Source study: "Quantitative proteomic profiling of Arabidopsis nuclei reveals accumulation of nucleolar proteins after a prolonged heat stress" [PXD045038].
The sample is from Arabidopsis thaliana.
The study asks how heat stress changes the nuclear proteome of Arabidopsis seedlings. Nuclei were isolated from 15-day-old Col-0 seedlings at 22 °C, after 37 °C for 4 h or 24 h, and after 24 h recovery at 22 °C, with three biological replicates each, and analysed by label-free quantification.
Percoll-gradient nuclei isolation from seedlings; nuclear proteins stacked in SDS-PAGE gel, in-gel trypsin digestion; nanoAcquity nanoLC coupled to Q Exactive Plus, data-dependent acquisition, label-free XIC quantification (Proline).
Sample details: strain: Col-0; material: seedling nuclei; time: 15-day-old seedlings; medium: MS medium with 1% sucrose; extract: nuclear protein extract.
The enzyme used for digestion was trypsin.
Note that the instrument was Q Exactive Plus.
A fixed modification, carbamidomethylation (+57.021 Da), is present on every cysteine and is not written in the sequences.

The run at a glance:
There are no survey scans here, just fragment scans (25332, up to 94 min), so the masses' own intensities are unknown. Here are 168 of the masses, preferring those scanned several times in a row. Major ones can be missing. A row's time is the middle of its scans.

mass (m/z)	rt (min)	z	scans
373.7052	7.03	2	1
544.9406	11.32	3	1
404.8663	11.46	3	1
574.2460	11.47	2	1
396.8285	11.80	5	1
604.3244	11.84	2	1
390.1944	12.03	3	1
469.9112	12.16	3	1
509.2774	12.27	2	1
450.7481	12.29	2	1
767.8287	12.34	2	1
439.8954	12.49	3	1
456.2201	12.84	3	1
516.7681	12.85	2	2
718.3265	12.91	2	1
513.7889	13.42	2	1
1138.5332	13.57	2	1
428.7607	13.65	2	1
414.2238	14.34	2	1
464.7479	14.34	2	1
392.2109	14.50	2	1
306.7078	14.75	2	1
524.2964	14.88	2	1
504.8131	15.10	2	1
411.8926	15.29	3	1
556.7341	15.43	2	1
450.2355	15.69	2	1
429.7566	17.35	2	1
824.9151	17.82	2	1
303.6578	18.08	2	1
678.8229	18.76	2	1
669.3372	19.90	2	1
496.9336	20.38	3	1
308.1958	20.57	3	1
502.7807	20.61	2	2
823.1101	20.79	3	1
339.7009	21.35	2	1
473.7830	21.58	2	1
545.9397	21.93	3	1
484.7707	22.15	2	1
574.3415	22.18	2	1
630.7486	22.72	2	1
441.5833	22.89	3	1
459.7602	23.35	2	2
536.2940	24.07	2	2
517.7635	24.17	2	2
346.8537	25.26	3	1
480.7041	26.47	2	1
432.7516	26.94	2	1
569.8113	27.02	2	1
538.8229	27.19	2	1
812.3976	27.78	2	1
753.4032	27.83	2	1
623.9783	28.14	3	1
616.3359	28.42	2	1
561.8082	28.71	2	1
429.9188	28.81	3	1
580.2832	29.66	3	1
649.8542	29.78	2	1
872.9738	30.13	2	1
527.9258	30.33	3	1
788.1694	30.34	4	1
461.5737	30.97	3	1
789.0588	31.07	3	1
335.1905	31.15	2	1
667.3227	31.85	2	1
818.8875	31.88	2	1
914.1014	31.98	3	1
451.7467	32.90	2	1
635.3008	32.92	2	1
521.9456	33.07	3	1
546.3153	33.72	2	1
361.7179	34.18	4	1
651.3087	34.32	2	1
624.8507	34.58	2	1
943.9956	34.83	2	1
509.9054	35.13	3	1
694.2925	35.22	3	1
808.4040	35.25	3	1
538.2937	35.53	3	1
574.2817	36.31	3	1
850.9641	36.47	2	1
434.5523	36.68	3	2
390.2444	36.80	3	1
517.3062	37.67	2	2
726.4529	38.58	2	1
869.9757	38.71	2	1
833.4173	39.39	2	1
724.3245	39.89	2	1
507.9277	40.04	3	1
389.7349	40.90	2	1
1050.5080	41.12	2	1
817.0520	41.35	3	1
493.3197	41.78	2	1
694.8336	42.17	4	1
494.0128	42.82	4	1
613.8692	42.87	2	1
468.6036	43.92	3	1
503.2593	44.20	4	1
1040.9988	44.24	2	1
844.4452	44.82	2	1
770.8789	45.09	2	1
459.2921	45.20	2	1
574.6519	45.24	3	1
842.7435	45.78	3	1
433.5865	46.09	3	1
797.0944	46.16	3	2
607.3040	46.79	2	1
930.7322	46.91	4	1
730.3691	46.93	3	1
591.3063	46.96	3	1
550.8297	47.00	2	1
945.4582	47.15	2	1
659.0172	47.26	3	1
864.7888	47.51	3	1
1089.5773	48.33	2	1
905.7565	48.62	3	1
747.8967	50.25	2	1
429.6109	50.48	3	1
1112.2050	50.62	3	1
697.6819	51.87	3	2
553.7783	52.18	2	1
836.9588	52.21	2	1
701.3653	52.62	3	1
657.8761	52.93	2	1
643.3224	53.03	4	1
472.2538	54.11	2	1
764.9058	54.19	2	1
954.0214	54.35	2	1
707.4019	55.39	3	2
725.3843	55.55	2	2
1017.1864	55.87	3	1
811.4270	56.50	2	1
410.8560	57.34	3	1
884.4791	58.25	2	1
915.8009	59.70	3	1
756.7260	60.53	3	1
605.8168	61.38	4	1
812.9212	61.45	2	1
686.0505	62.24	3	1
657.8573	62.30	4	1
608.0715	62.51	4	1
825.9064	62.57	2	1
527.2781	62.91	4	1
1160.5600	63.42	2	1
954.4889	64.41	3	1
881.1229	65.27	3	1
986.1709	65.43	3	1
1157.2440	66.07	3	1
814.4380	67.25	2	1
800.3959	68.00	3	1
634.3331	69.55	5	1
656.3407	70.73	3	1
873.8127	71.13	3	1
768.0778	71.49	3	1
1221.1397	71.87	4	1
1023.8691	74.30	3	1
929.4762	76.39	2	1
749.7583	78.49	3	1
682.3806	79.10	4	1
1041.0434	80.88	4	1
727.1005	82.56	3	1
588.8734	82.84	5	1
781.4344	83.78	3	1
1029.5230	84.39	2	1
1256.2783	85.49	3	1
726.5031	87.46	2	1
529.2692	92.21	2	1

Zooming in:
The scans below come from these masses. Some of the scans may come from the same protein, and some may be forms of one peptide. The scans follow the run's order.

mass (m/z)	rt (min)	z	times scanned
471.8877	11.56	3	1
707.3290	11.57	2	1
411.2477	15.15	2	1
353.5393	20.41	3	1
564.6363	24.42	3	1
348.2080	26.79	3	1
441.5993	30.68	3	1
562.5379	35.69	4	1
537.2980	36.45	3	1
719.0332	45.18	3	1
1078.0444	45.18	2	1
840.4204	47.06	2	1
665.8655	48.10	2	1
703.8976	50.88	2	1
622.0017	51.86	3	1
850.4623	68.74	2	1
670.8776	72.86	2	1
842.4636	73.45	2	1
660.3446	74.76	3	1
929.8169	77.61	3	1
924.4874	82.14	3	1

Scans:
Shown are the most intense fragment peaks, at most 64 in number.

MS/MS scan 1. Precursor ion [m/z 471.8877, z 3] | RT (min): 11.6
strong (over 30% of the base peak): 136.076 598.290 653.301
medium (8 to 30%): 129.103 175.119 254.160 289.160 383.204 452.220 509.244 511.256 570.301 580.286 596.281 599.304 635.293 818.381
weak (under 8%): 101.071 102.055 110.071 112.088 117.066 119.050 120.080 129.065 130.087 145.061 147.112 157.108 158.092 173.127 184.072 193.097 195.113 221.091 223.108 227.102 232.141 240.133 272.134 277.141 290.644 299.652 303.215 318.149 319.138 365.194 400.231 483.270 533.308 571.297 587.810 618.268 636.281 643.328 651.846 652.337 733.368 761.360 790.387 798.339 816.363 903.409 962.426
Peptide call: RPEQSYGSGYGGR [firm]
Peak labels:
101.071 imm. Q
102.055 imm. E
112.088 imm. R-NH3
117.066 int GS-CO
136.076 imm. Y
145.061 int GS
157.108 y(1)-H2O
158.092 y(1)-NH3
175.119 y(1)
193.097 int YG-CO
221.091 int YG
227.102 int PE
232.141 y(2)
254.160 b(2)
272.134 y(3)-NH3
289.160 y(3)
290.644 b(5)-H2O++
299.652 b(5)++
318.149 y(7)-H2O++
365.194 b(3)-H2O
383.204 b(3)
452.220 y(4)
483.270 a(4)
509.244 y(5)
511.256 b(4)
570.301 a(5)
580.286 b(5)-H2O
596.281 y(6)
598.290 b(5)
635.293 y(7)-H2O
636.281 y(7)-NH3
653.301 y(7)
733.368 a(6)
761.360 b(6)
790.387 a(7)
798.339 y(8)-H2O
816.363 y(8)
818.381 b(7)
903.409 y(9)
962.426 b(9)

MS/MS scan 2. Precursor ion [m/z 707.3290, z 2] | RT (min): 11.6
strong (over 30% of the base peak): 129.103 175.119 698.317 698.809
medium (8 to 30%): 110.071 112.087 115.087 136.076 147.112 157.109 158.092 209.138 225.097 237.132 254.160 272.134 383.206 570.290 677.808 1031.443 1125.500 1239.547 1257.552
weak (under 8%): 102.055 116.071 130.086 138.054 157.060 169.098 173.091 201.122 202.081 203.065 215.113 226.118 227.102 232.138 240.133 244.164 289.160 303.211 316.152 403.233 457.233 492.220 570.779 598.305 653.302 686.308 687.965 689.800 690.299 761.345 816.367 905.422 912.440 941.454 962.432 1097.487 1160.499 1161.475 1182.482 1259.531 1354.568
The same neutral mass as scan 1, at another charge and at about the same time. Shared peaks include that scan's b(3), b(6), b(9), y(1), y(2), y(3), y(7) and y(8).
Peptide call: RPEQSYGSGYGGR [firm]
Peak labels:
102.055 imm. E
112.087 imm. R-NH3
136.076 imm. Y
157.109 y(1)-H2O
158.092 y(1)-NH3
175.119 y(1)
202.081 int GSG
215.113 y(2)-NH3
227.102 int PE
232.138 y(2)
237.132 b(2)-NH3
254.160 b(2)
272.134 y(3)-NH3
289.160 y(3)
383.206 b(3)
492.220 y(5)-NH3
598.305 b(5)
653.302 y(7)
698.317 precursor-H2O++
698.809 precursor-NH3++
761.345 b(6)
816.367 y(8)
905.422 b(8)
962.432 b(9)
1031.443 y(10)
1125.500 b(10)
1160.499 y(11)
1239.547 b(12)
1257.552 y(12)

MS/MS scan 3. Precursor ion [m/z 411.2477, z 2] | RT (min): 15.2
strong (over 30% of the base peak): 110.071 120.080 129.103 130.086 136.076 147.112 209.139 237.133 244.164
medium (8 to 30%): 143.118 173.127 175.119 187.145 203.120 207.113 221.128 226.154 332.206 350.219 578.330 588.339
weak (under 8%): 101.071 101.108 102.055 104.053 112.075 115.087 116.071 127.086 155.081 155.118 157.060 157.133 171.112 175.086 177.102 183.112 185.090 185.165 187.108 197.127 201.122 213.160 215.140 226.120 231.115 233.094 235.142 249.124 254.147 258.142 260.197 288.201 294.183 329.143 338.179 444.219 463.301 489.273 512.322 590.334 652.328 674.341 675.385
Peptide call: HVLLDPK [firm]
Peak labels:
101.108 imm. K
110.071 imm. H
129.103 y(1)-H2O
130.086 y(1)-NH3
147.112 y(1)
185.165 int VL-CO
209.139 a(2)
213.160 int VL
226.154 y(2)-H2O
237.133 b(2)
244.164 y(2)
332.206 b(3)-H2O
350.219 b(3)
463.301 b(4)
578.330 b(5)
675.385 b(6)

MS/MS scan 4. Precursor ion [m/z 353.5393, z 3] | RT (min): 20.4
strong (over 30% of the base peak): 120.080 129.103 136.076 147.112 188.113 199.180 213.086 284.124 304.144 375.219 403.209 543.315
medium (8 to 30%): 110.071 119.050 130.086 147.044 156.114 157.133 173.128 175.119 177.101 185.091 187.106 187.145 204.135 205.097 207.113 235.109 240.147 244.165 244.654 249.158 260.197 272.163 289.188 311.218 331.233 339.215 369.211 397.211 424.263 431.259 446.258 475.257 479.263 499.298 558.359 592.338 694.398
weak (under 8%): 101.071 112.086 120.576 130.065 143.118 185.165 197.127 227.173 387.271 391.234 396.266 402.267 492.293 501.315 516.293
Peptide call: RM[+15.9949]VIPDALK [firm]
Peak labels:
112.086 imm. R-NH3
129.103 y(1)-H2O
130.086 y(1)-NH3
147.112 y(1)
240.147 b(2)-CH4SO
260.197 y(2)
272.163 y(5)++
284.124 int PDA
304.144 b(2)
331.233 y(3)
339.215 b(3)-CH4SO
375.219 a(3)
403.209 b(3)
446.258 y(4)
516.293 b(4)
543.315 y(5)

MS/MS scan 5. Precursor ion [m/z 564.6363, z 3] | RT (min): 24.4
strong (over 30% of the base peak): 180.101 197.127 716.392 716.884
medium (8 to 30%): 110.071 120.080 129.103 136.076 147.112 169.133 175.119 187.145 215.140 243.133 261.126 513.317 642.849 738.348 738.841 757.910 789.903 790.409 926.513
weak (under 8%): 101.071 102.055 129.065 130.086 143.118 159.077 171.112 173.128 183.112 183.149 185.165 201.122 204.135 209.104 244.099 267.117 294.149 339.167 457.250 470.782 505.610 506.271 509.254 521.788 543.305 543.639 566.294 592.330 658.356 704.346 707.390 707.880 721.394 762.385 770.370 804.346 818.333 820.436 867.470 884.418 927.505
Peptide call: LM[+15.9949]FTTRPGTASPIQR [firm]
Peak labels:
101.071 imm. Q
120.080 imm. F
175.119 y(1)
197.127 b(2)-CH4SO
261.126 b(2)
506.271 int FTTR
513.317 y(4)
543.305 precursor-CH4SO+++
543.639 precursor-CH4SO+++ isotope
592.330 y(11)++
642.849 y(12)++
707.390 y(13)-H2O++
707.880 y(13)-NH3++
716.392 y(13)++
757.910 y(14)-CH4SO++
789.903 y(14)++
790.409 y(14)++ isotope
926.513 y(9)

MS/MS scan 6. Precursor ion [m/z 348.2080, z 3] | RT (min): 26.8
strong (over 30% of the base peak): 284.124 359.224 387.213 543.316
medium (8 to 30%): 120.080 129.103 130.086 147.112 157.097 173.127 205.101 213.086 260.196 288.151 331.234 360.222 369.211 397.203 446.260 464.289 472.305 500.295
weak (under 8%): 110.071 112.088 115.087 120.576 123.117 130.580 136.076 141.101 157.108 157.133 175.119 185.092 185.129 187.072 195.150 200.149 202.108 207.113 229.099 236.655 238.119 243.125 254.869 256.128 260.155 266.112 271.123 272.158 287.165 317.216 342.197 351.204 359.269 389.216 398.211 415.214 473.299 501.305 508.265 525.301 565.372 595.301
Against scan 4, the neutral mass is about 15.99 Da lighter. Recurring here: scan 4's y(1), y(2), y(3), y(4), y(5) and y(5)++. Moved by the same mass: scan 4's b(2) to 288.151, b(3) to 387.213, b(4) to 500.295.
Peptide call: RMVIPDALK [firm]
Peak labels:
112.088 imm. R-NH3
129.103 y(1)-H2O
130.086 y(1)-NH3
147.112 y(1)
157.133 int AL-CO
185.092 int PD-CO
185.129 int AL
187.072 int DA
213.086 int PD
260.155 a(2)
260.196 y(2)
271.123 b(2)-NH3
272.158 y(5)++
284.124 int PDA
288.151 b(2)
331.234 y(3)
342.197 precursor-H2O+++
359.224 a(3)
369.211 b(3)-H2O
387.213 b(3)
446.260 y(4)
472.305 a(4)
500.295 b(4)
525.301 y(5)-H2O
543.316 y(5)

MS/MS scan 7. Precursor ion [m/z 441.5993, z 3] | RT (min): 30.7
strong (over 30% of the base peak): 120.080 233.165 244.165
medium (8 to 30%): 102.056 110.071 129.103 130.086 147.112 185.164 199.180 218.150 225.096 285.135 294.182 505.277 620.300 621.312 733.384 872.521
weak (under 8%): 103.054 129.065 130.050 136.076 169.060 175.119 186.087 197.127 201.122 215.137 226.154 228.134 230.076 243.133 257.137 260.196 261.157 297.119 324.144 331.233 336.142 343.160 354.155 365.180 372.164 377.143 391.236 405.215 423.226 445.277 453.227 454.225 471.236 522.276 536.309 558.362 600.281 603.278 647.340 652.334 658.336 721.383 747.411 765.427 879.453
Peptide call: LISHGGSLLNLAK [firm]
Peak labels:
110.071 imm. H
129.103 y(1)-H2O
130.086 y(1)-NH3
147.112 y(1)
199.180 a(2)
201.122 y(2)-NH3
218.150 y(2)
331.233 y(3)
445.277 y(4)
558.362 y(5)
652.334 b(7)
747.411 b(8)-H2O
765.427 b(8)
872.521 y(9)
Another precursor seems to contribute: HFSVEGQLEFK, charge 3, m/z 440.89; its peaks: b(2) 285.135, y(2) 294.182, b(3) 372.164, y(3) 423.226, b(4) 471.236, y(4) 536.309, b(5) 600.281, y(6) 721.383

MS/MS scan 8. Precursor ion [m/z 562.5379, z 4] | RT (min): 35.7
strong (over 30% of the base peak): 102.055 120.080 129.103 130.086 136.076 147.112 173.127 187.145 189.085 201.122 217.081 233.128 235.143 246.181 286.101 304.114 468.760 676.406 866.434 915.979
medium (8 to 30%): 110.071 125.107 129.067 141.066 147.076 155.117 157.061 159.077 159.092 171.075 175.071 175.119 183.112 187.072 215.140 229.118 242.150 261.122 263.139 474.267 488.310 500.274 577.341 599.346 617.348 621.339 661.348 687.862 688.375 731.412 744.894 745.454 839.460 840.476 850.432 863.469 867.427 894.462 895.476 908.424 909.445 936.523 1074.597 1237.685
Peptide call: LSSEVGWNHYDTIKELEVK [firm]
Peak labels:
102.055 imm. E
110.071 imm. H
129.103 y(1)-H2O
130.086 y(1)-NH3
136.076 imm. Y
147.112 y(1)
159.092 imm. W
173.127 a(2)
183.112 b(2)-H2O
201.122 b(2)
246.181 y(2)
286.101 int SSE-H2O
304.114 int SSE
488.310 y(4)
500.274 int KELE
599.346 y(5)-H2O
617.348 y(5)
687.862 y(11)++
744.894 y(12)++
745.454 y(6)
866.434 y(14)++
915.979 y(15)++
1074.597 y(9)
1237.685 y(10)

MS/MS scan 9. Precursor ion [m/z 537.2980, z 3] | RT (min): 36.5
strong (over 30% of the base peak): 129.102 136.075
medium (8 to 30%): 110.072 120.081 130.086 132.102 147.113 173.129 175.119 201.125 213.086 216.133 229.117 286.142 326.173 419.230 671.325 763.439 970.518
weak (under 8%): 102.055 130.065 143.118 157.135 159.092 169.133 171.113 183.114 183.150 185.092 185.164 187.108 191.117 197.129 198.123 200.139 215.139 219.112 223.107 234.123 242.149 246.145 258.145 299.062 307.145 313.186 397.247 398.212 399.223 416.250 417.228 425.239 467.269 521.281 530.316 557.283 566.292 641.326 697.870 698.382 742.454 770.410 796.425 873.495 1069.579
Peptide call: SKPDLVSLVNHLCK [firm]
Peak labels:
110.072 imm. H
129.102 y(1)-H2O
130.086 y(1)-NH3
147.113 y(1)
198.123 b(2)-H2O
216.133 b(2)
307.145 y(2)
313.186 b(3)
557.283 y(4)
671.325 y(5)
697.870 y(12)++
770.410 y(6)
970.518 y(8)
1069.579 y(9)

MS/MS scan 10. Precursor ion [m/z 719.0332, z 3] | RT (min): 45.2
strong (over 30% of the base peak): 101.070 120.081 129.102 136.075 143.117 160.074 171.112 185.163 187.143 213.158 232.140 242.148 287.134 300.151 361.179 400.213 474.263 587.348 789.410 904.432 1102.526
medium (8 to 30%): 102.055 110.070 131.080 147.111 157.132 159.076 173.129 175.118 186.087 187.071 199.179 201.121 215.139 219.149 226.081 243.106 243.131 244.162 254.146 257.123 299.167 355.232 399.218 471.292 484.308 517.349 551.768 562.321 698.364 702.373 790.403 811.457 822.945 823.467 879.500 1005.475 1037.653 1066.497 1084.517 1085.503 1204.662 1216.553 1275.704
Peptide call: VLEGLEGIQNPTDSDLIEGR [firm]
Peak labels:
101.070 imm. Q
102.055 imm. E
175.118 y(1)
185.163 a(2)
213.158 b(2)
232.140 y(2)
299.167 int GIQ
300.151 int LEG
361.179 y(3)
399.218 b(4)
474.263 y(4)
551.768 y(10)++
587.348 y(5)
698.364 b(7)
702.373 y(6)
789.410 y(7)
811.457 b(8)
904.432 y(8)
1005.475 y(9)
1084.517 y(10)-H2O
1085.503 y(10)-NH3
1102.526 y(10)

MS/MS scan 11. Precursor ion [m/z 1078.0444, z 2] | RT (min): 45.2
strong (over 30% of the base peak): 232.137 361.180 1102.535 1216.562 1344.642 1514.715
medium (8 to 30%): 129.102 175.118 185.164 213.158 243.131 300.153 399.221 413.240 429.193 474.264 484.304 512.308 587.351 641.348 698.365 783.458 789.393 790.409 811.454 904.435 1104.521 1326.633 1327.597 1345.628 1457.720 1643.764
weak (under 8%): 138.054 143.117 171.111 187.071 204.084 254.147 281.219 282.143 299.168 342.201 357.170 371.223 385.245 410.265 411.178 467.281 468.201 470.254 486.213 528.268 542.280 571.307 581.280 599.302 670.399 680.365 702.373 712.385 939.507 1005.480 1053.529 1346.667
The same neutral mass as scan 10, in a different charge state and at about the same time. Recurring here: that scan's y(3), y(4), y(5), y(6), y(7), y(8), y(9) and y(10).
Peptide call: VLEGLEGIQNPTDSDLIEGR [firm]
Peak labels:
143.117 int GL-CO
171.111 int GL
175.118 y(1)
185.164 a(2)
187.071 int EG
213.158 b(2)
232.137 y(2)
243.131 int LE
282.143 int LEG-H2O
299.168 int GIQ
300.153 int LEG
342.201 b(3)
361.180 y(3)
399.221 b(4)
413.240 int LEGL
429.193 int EGLE
474.264 y(4)
512.308 b(5)
587.351 y(5)
641.348 b(6)
680.365 b(7)-H2O
698.365 b(7)
702.373 y(6)
783.458 a(8)
789.393 y(7)
811.454 b(8)
904.435 y(8)
939.507 b(9)
1005.480 y(9)
1102.535 y(10)
1216.562 y(11)
1326.633 y(12)-H2O
1327.597 y(12)-NH3
1344.642 y(12)
1457.720 y(13)
1514.715 y(14)
1643.764 y(15)

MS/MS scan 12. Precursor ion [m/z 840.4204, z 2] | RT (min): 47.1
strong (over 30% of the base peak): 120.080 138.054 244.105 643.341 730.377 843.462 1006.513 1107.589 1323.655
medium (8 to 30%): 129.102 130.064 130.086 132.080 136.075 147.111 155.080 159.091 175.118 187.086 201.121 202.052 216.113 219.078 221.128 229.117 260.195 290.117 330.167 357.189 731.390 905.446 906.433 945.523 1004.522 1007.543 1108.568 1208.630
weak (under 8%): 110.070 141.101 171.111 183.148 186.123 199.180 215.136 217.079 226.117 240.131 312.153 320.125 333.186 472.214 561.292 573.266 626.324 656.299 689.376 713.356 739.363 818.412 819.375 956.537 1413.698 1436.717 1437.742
Peptide call: GWLDTTYLSPSGNLR [firm]
Peak labels:
136.075 imm. Y
159.091 imm. W
175.118 y(1)
201.121 int LS
216.113 a(2)
217.079 int DT
229.117 int LD
244.105 b(2)
357.189 b(3)
472.214 b(4)
573.266 b(5)
626.324 y(6)-NH3
643.341 y(6)
656.299 b(6)-H2O
713.356 y(7)-NH3
730.377 y(7)
819.375 b(7)-H2O
843.462 y(8)
1006.513 y(9)
1107.589 y(10)
1208.630 y(11)
1323.655 y(12)
1436.717 y(13)

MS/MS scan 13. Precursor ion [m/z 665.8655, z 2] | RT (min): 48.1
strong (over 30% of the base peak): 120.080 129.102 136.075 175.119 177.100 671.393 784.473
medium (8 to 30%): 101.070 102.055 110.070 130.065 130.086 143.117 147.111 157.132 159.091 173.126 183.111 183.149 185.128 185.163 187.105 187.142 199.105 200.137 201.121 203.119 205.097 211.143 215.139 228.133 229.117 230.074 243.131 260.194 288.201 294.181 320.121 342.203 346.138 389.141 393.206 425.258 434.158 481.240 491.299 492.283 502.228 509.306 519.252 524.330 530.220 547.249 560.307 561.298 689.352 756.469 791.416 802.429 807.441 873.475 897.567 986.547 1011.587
Peptide call: GFDNIIFVHIR [firm]
Peak labels:
110.070 imm. H
120.080 imm. F
175.119 y(1)
177.100 a(2)
205.097 b(2)
288.201 y(2)
320.121 b(3)
425.258 y(3)
434.158 b(4)
519.252 a(5)
524.330 y(4)
530.220 b(5)-NH3
547.249 b(5)
671.393 y(5)
784.473 y(6)
897.567 y(7)
1011.587 y(8)

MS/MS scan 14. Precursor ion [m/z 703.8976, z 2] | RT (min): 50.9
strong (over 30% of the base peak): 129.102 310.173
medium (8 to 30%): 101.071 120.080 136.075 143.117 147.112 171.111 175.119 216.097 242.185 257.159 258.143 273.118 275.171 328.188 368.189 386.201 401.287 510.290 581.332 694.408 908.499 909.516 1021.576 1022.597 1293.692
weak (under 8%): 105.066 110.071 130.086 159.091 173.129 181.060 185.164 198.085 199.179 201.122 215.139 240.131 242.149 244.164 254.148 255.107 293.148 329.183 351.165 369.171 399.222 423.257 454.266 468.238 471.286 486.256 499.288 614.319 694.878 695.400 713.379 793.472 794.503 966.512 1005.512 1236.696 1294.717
Peptide call: LGSQLDVLASIKY [firm]
Peak labels:
101.071 imm. Q
136.075 imm. Y
143.117 a(2)
171.111 b(2)
173.129 int SI-CO
198.085 int SQ-H2O
201.122 int SI
216.097 int SQ
240.131 b(3)-H2O
242.149 int QL
242.185 int IK
255.107 int GSQ-H2O
258.143 b(3)
273.118 int GSQ
293.148 y(2)-NH3
310.173 y(2)
368.189 b(4)-H2O
369.171 b(4)-NH3
386.201 b(4)
399.222 int DVLA
423.257 y(3)
471.286 a(5)
499.288 b(5)
510.290 y(4)
581.332 y(5)
614.319 b(6)
694.408 y(6)
694.878 precursor-H2O++
713.379 b(7)
793.472 y(7)
908.499 y(8)
966.512 b(10)-H2O
1021.576 y(9)
1236.696 y(11)
1293.692 y(12)

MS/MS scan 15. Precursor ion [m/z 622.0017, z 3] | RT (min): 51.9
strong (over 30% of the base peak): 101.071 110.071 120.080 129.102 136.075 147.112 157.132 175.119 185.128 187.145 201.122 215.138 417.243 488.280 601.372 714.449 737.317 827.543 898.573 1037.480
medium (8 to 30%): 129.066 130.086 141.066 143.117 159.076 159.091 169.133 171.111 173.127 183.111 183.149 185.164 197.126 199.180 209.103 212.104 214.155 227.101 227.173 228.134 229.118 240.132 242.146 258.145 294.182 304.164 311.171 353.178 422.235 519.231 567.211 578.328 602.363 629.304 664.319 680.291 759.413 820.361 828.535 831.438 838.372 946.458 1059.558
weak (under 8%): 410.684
Peptide call: AHGEGDLGTQALLLALER [firm]
Peak labels:
101.071 imm. Q
110.071 imm. H
175.119 y(1)
209.103 b(2)
304.164 y(2)
410.684 b(9)-H2O++
417.243 y(3)
488.280 y(4)
519.231 b(11)++
567.211 b(6)
601.372 y(5)
680.291 b(7)
714.449 y(6)
737.317 b(8)
820.361 b(9)-H2O
827.543 y(7)
838.372 b(9)
898.573 y(8)
1037.480 b(11)

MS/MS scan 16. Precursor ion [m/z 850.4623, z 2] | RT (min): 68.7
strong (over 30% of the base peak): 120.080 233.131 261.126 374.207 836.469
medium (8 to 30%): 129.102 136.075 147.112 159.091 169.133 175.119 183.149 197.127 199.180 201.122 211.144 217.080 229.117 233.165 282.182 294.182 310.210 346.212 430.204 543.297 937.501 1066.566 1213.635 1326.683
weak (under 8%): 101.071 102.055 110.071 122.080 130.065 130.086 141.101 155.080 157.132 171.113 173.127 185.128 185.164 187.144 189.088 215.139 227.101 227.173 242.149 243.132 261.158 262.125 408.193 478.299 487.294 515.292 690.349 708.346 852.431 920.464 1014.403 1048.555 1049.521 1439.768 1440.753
Peptide call: M[+15.9949]LILFETPGGFAIFK [firm]
Peak labels:
102.055 imm. E
120.080 imm. F
129.102 y(1)-H2O
130.086 y(1)-NH3
147.112 y(1)
155.080 int PG
157.132 int AI-CO
185.128 int AI
197.127 b(2)-CH4SO
199.180 int LI-CO
227.173 int LI
233.131 a(2)
233.165 int LF-CO
261.126 b(2)
261.158 int LF
294.182 y(2)
310.210 b(3)-CH4SO
346.212 a(3)
374.207 b(3)
430.204 int PGGFA
478.299 y(4)
487.294 b(4)
836.469 y(8)
937.501 y(9)
1048.555 y(10)-H2O
1049.521 y(10)-NH3
1066.566 y(10)
1213.635 y(11)
1326.683 y(12)
1439.768 y(13)

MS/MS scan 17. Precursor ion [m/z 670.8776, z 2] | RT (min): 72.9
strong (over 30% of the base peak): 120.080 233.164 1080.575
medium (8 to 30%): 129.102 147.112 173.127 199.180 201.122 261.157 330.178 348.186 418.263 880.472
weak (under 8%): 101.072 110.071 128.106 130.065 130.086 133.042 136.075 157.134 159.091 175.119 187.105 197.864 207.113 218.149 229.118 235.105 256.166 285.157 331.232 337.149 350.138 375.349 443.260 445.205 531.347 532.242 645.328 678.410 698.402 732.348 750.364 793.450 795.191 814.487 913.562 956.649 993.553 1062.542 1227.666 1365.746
Peptide call: LFSLSDFLSLAK [firm]
Peak labels:
120.080 imm. F
129.102 y(1)-H2O
130.086 y(1)-NH3
147.112 y(1)
201.122 y(2)-NH3
207.113 int FS-CO
218.149 y(2)
233.164 a(2)
235.105 int FS
261.157 b(2)
330.178 b(3)-H2O
331.232 y(3)
348.186 b(3)
418.263 y(4)
443.260 b(4)-H2O
531.347 y(5)
645.328 b(6)-H2O
678.410 y(6)
793.450 y(7)
880.472 y(8)
993.553 y(9)
1080.575 y(10)
1227.666 y(11)

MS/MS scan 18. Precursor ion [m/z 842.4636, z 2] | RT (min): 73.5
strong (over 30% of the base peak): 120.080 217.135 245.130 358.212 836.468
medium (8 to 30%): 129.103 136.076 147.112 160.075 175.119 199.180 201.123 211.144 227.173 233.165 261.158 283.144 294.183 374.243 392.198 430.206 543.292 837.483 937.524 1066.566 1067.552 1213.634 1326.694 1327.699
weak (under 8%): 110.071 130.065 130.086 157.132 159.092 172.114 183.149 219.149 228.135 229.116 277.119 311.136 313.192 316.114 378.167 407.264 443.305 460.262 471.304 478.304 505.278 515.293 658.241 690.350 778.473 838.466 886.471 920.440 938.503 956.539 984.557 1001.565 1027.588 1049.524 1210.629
Compared with scan 16, this peptide measures about 16.00 Da lighter. The peaks in common include that scan's y(1), y(2), y(4), y(8), y(10), y(11) and y(12). Shifted by that mass: scan 16's b(2) to 245.130, b(3) to 358.212, b(4) to 471.304.
Peptide call: MLILFETPGGFAIFK [firm]
Peak labels:
120.080 imm. F
129.103 y(1)-H2O
130.086 y(1)-NH3
147.112 y(1)
217.135 a(2)
245.130 b(2)
277.119 int FE
294.183 y(2)
358.212 b(3)
374.243 int ILF
378.167 int FET
407.264 y(3)
443.305 a(4)
460.262 y(9)-H2O++
471.304 b(4)
478.304 y(4)
543.292 int PGGFAI
836.468 y(8)
937.524 y(9)
1049.524 y(10)-NH3
1066.566 y(10)
1213.634 y(11)
1326.694 y(12)
1327.699 y(12) isotope

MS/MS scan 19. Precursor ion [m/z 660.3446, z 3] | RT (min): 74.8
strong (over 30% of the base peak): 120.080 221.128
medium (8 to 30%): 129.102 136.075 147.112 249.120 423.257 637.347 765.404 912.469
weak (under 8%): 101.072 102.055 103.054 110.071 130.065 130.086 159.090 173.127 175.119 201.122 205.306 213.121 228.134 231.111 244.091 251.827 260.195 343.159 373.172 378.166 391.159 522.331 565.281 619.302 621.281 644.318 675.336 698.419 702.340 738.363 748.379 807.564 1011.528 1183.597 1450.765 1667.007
Peptide call: TFTGVDVFTVFQDVYLK [firm]
Peak labels:
120.080 imm. F
129.102 y(1)-H2O
130.086 y(1)-NH3
136.075 imm. Y
147.112 y(1)
173.127 int TV-CO
201.122 int TV
221.128 a(2)
231.111 b(2)-H2O
244.091 int QD
249.120 b(2)
260.195 y(2)
343.159 int QDV
391.159 int FQD
423.257 y(3)
522.331 y(4)
621.281 b(6)
637.347 y(5)
702.340 b(7)-H2O
748.379 y(6)-NH3
765.404 y(6)
912.469 y(7)
1011.528 y(8)

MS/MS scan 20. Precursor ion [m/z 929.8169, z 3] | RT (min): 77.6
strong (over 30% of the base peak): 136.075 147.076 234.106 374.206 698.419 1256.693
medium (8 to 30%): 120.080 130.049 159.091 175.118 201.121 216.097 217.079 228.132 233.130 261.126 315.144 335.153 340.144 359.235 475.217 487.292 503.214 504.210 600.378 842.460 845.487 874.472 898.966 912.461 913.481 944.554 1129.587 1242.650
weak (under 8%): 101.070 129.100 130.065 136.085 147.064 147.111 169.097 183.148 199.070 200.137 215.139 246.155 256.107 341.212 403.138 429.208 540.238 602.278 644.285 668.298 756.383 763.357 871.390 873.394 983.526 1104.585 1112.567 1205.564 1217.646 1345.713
Peptide call: M[+15.9949]IILLNQATDIINLWQQSGGNLTSQ [good]
Peak labels:
101.070 imm. Q
130.049 y(1)-NH3
147.076 y(1)
159.091 imm. W
216.097 y(2)-H2O
217.079 y(2)-NH3
233.130 a(2)
234.106 y(2)
261.126 b(2)
335.153 y(3)
374.206 b(3)
487.292 b(4)
600.378 b(5)
602.278 y(6)-NH3
763.357 y(8)
873.394 y(9)-H2O
1112.567 b(10)-NH3
1129.587 b(10)
1205.564 y(11)

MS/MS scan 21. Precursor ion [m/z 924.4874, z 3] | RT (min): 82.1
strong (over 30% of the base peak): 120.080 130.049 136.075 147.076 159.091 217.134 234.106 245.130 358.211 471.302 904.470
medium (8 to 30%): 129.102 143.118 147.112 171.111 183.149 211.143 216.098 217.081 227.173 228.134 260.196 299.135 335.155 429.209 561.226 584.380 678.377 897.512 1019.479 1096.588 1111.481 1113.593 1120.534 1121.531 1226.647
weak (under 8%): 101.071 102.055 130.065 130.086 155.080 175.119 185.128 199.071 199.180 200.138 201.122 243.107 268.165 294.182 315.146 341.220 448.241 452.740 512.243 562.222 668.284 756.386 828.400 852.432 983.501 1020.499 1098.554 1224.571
Compared with scan 20, the neutral mass is about 15.99 Da lighter. Shared peaks include that scan's y(1), y(2) and y(3). Moved by the same mass: scan 20's b(2) to 245.130, b(3) to 358.211, b(4) to 471.302, b(5) to 584.380, b(10) to 1113.593.
Peptide call: MIILLNQATDIINLWQQSGGNLTSQ [good]
Peak labels:
101.071 imm. Q
130.049 y(1)-NH3
147.076 y(1)
159.091 imm. W
199.180 int II-CO
200.138 int LN-CO
216.098 y(2)-H2O
217.081 y(2)-NH3
217.134 a(2)
227.173 int II
228.134 int LN
234.106 y(2)
243.107 int NQ
245.130 b(2)
315.146 int WQ
335.155 y(3)
341.220 int LLN
358.211 b(3)
448.241 y(4)
471.302 b(4)
584.380 b(5)
897.512 b(8)
1019.479 y(10)
1096.588 b(10)-NH3
1113.593 b(10)

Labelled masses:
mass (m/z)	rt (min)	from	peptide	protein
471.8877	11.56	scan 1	RPEQSYGSGYGGR	At5g39570
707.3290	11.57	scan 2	RPEQSYGSGYGGR	At5g39570
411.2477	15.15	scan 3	HVLLDPK	At4g29120
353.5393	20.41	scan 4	RM[+15.9949]VIPDALK	RPL13AB (or a close relative)
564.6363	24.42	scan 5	LM[+15.9949]FTTRPGTASPIQR	PAP12
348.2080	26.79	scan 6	RMVIPDALK	RPL13AB (or a close relative)
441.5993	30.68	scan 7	LISHGGSLLNLAK	NOP5-1
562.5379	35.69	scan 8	LSSEVGWNHYDTIKELEVK	RPL13AB
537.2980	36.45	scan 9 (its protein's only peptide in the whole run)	SKPDLVSLVNHLCK	Saposin B-type domain-containing protein (A0A5S9XX06) (rests on one peptide)
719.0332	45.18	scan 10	VLEGLEGIQNPTDSDLIEGR	PAP12
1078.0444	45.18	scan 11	VLEGLEGIQNPTDSDLIEGR	PAP12
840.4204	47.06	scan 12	GWLDTTYLSPSGNLR	PAP12
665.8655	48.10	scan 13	GFDNIIFVHIR	PAP12
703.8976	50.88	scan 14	LGSQLDVLASIKY	RPL13AB
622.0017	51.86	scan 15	AHGEGDLGTQALLLALER	At4g29120
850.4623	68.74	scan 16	M[+15.9949]LILFETPGGFAIFK	NOP5-1
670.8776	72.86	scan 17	LFSLSDFLSLAK	GDPDL3
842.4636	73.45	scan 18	MLILFETPGGFAIFK	NOP5-1
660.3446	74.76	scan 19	TFTGVDVFTVFQDVYLK	PAP12
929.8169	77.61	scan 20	M[+15.9949]IILLNQATDIINLWQQSGGNLTSQ	At1g68590
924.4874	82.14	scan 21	MIILLNQATDIINLWQQSGGNLTSQ	At1g68590

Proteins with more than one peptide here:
- Scans 3 and 15: 2 peptides of Probable 3-hydroxyisobutyrate dehydrogenase-like 1, mitochondrial (At4g29120, Q9SZE1). These scans cover residues 109-115 and 306-323 of its 334 residues.
- Scans 4, 6, 8 and 14: 3 peptides of Large ribosomal subunit protein uL13y (RPL13AB, Q9LRX8). These scans cover residues 122-130, 146-164 and 194-206 of its 206 residues. 1 of the peptides could also come from a close relative.
- Scans 5, 10, 11, 12, 13 and 19: 5 peptides of Probable plastid-lipid-associated protein 12, chloroplastic (PAP12, Q8LAP6). These scans cover residues 106-125, 128-159, 226-240 and 397-407 of its 409 residues.
- Scans 7, 16 and 18: 2 peptides of Probable nucleolar protein 5-1 (NOP5-1, O04658). These scans cover residues 1-15 and 296-308 of its 533 residues.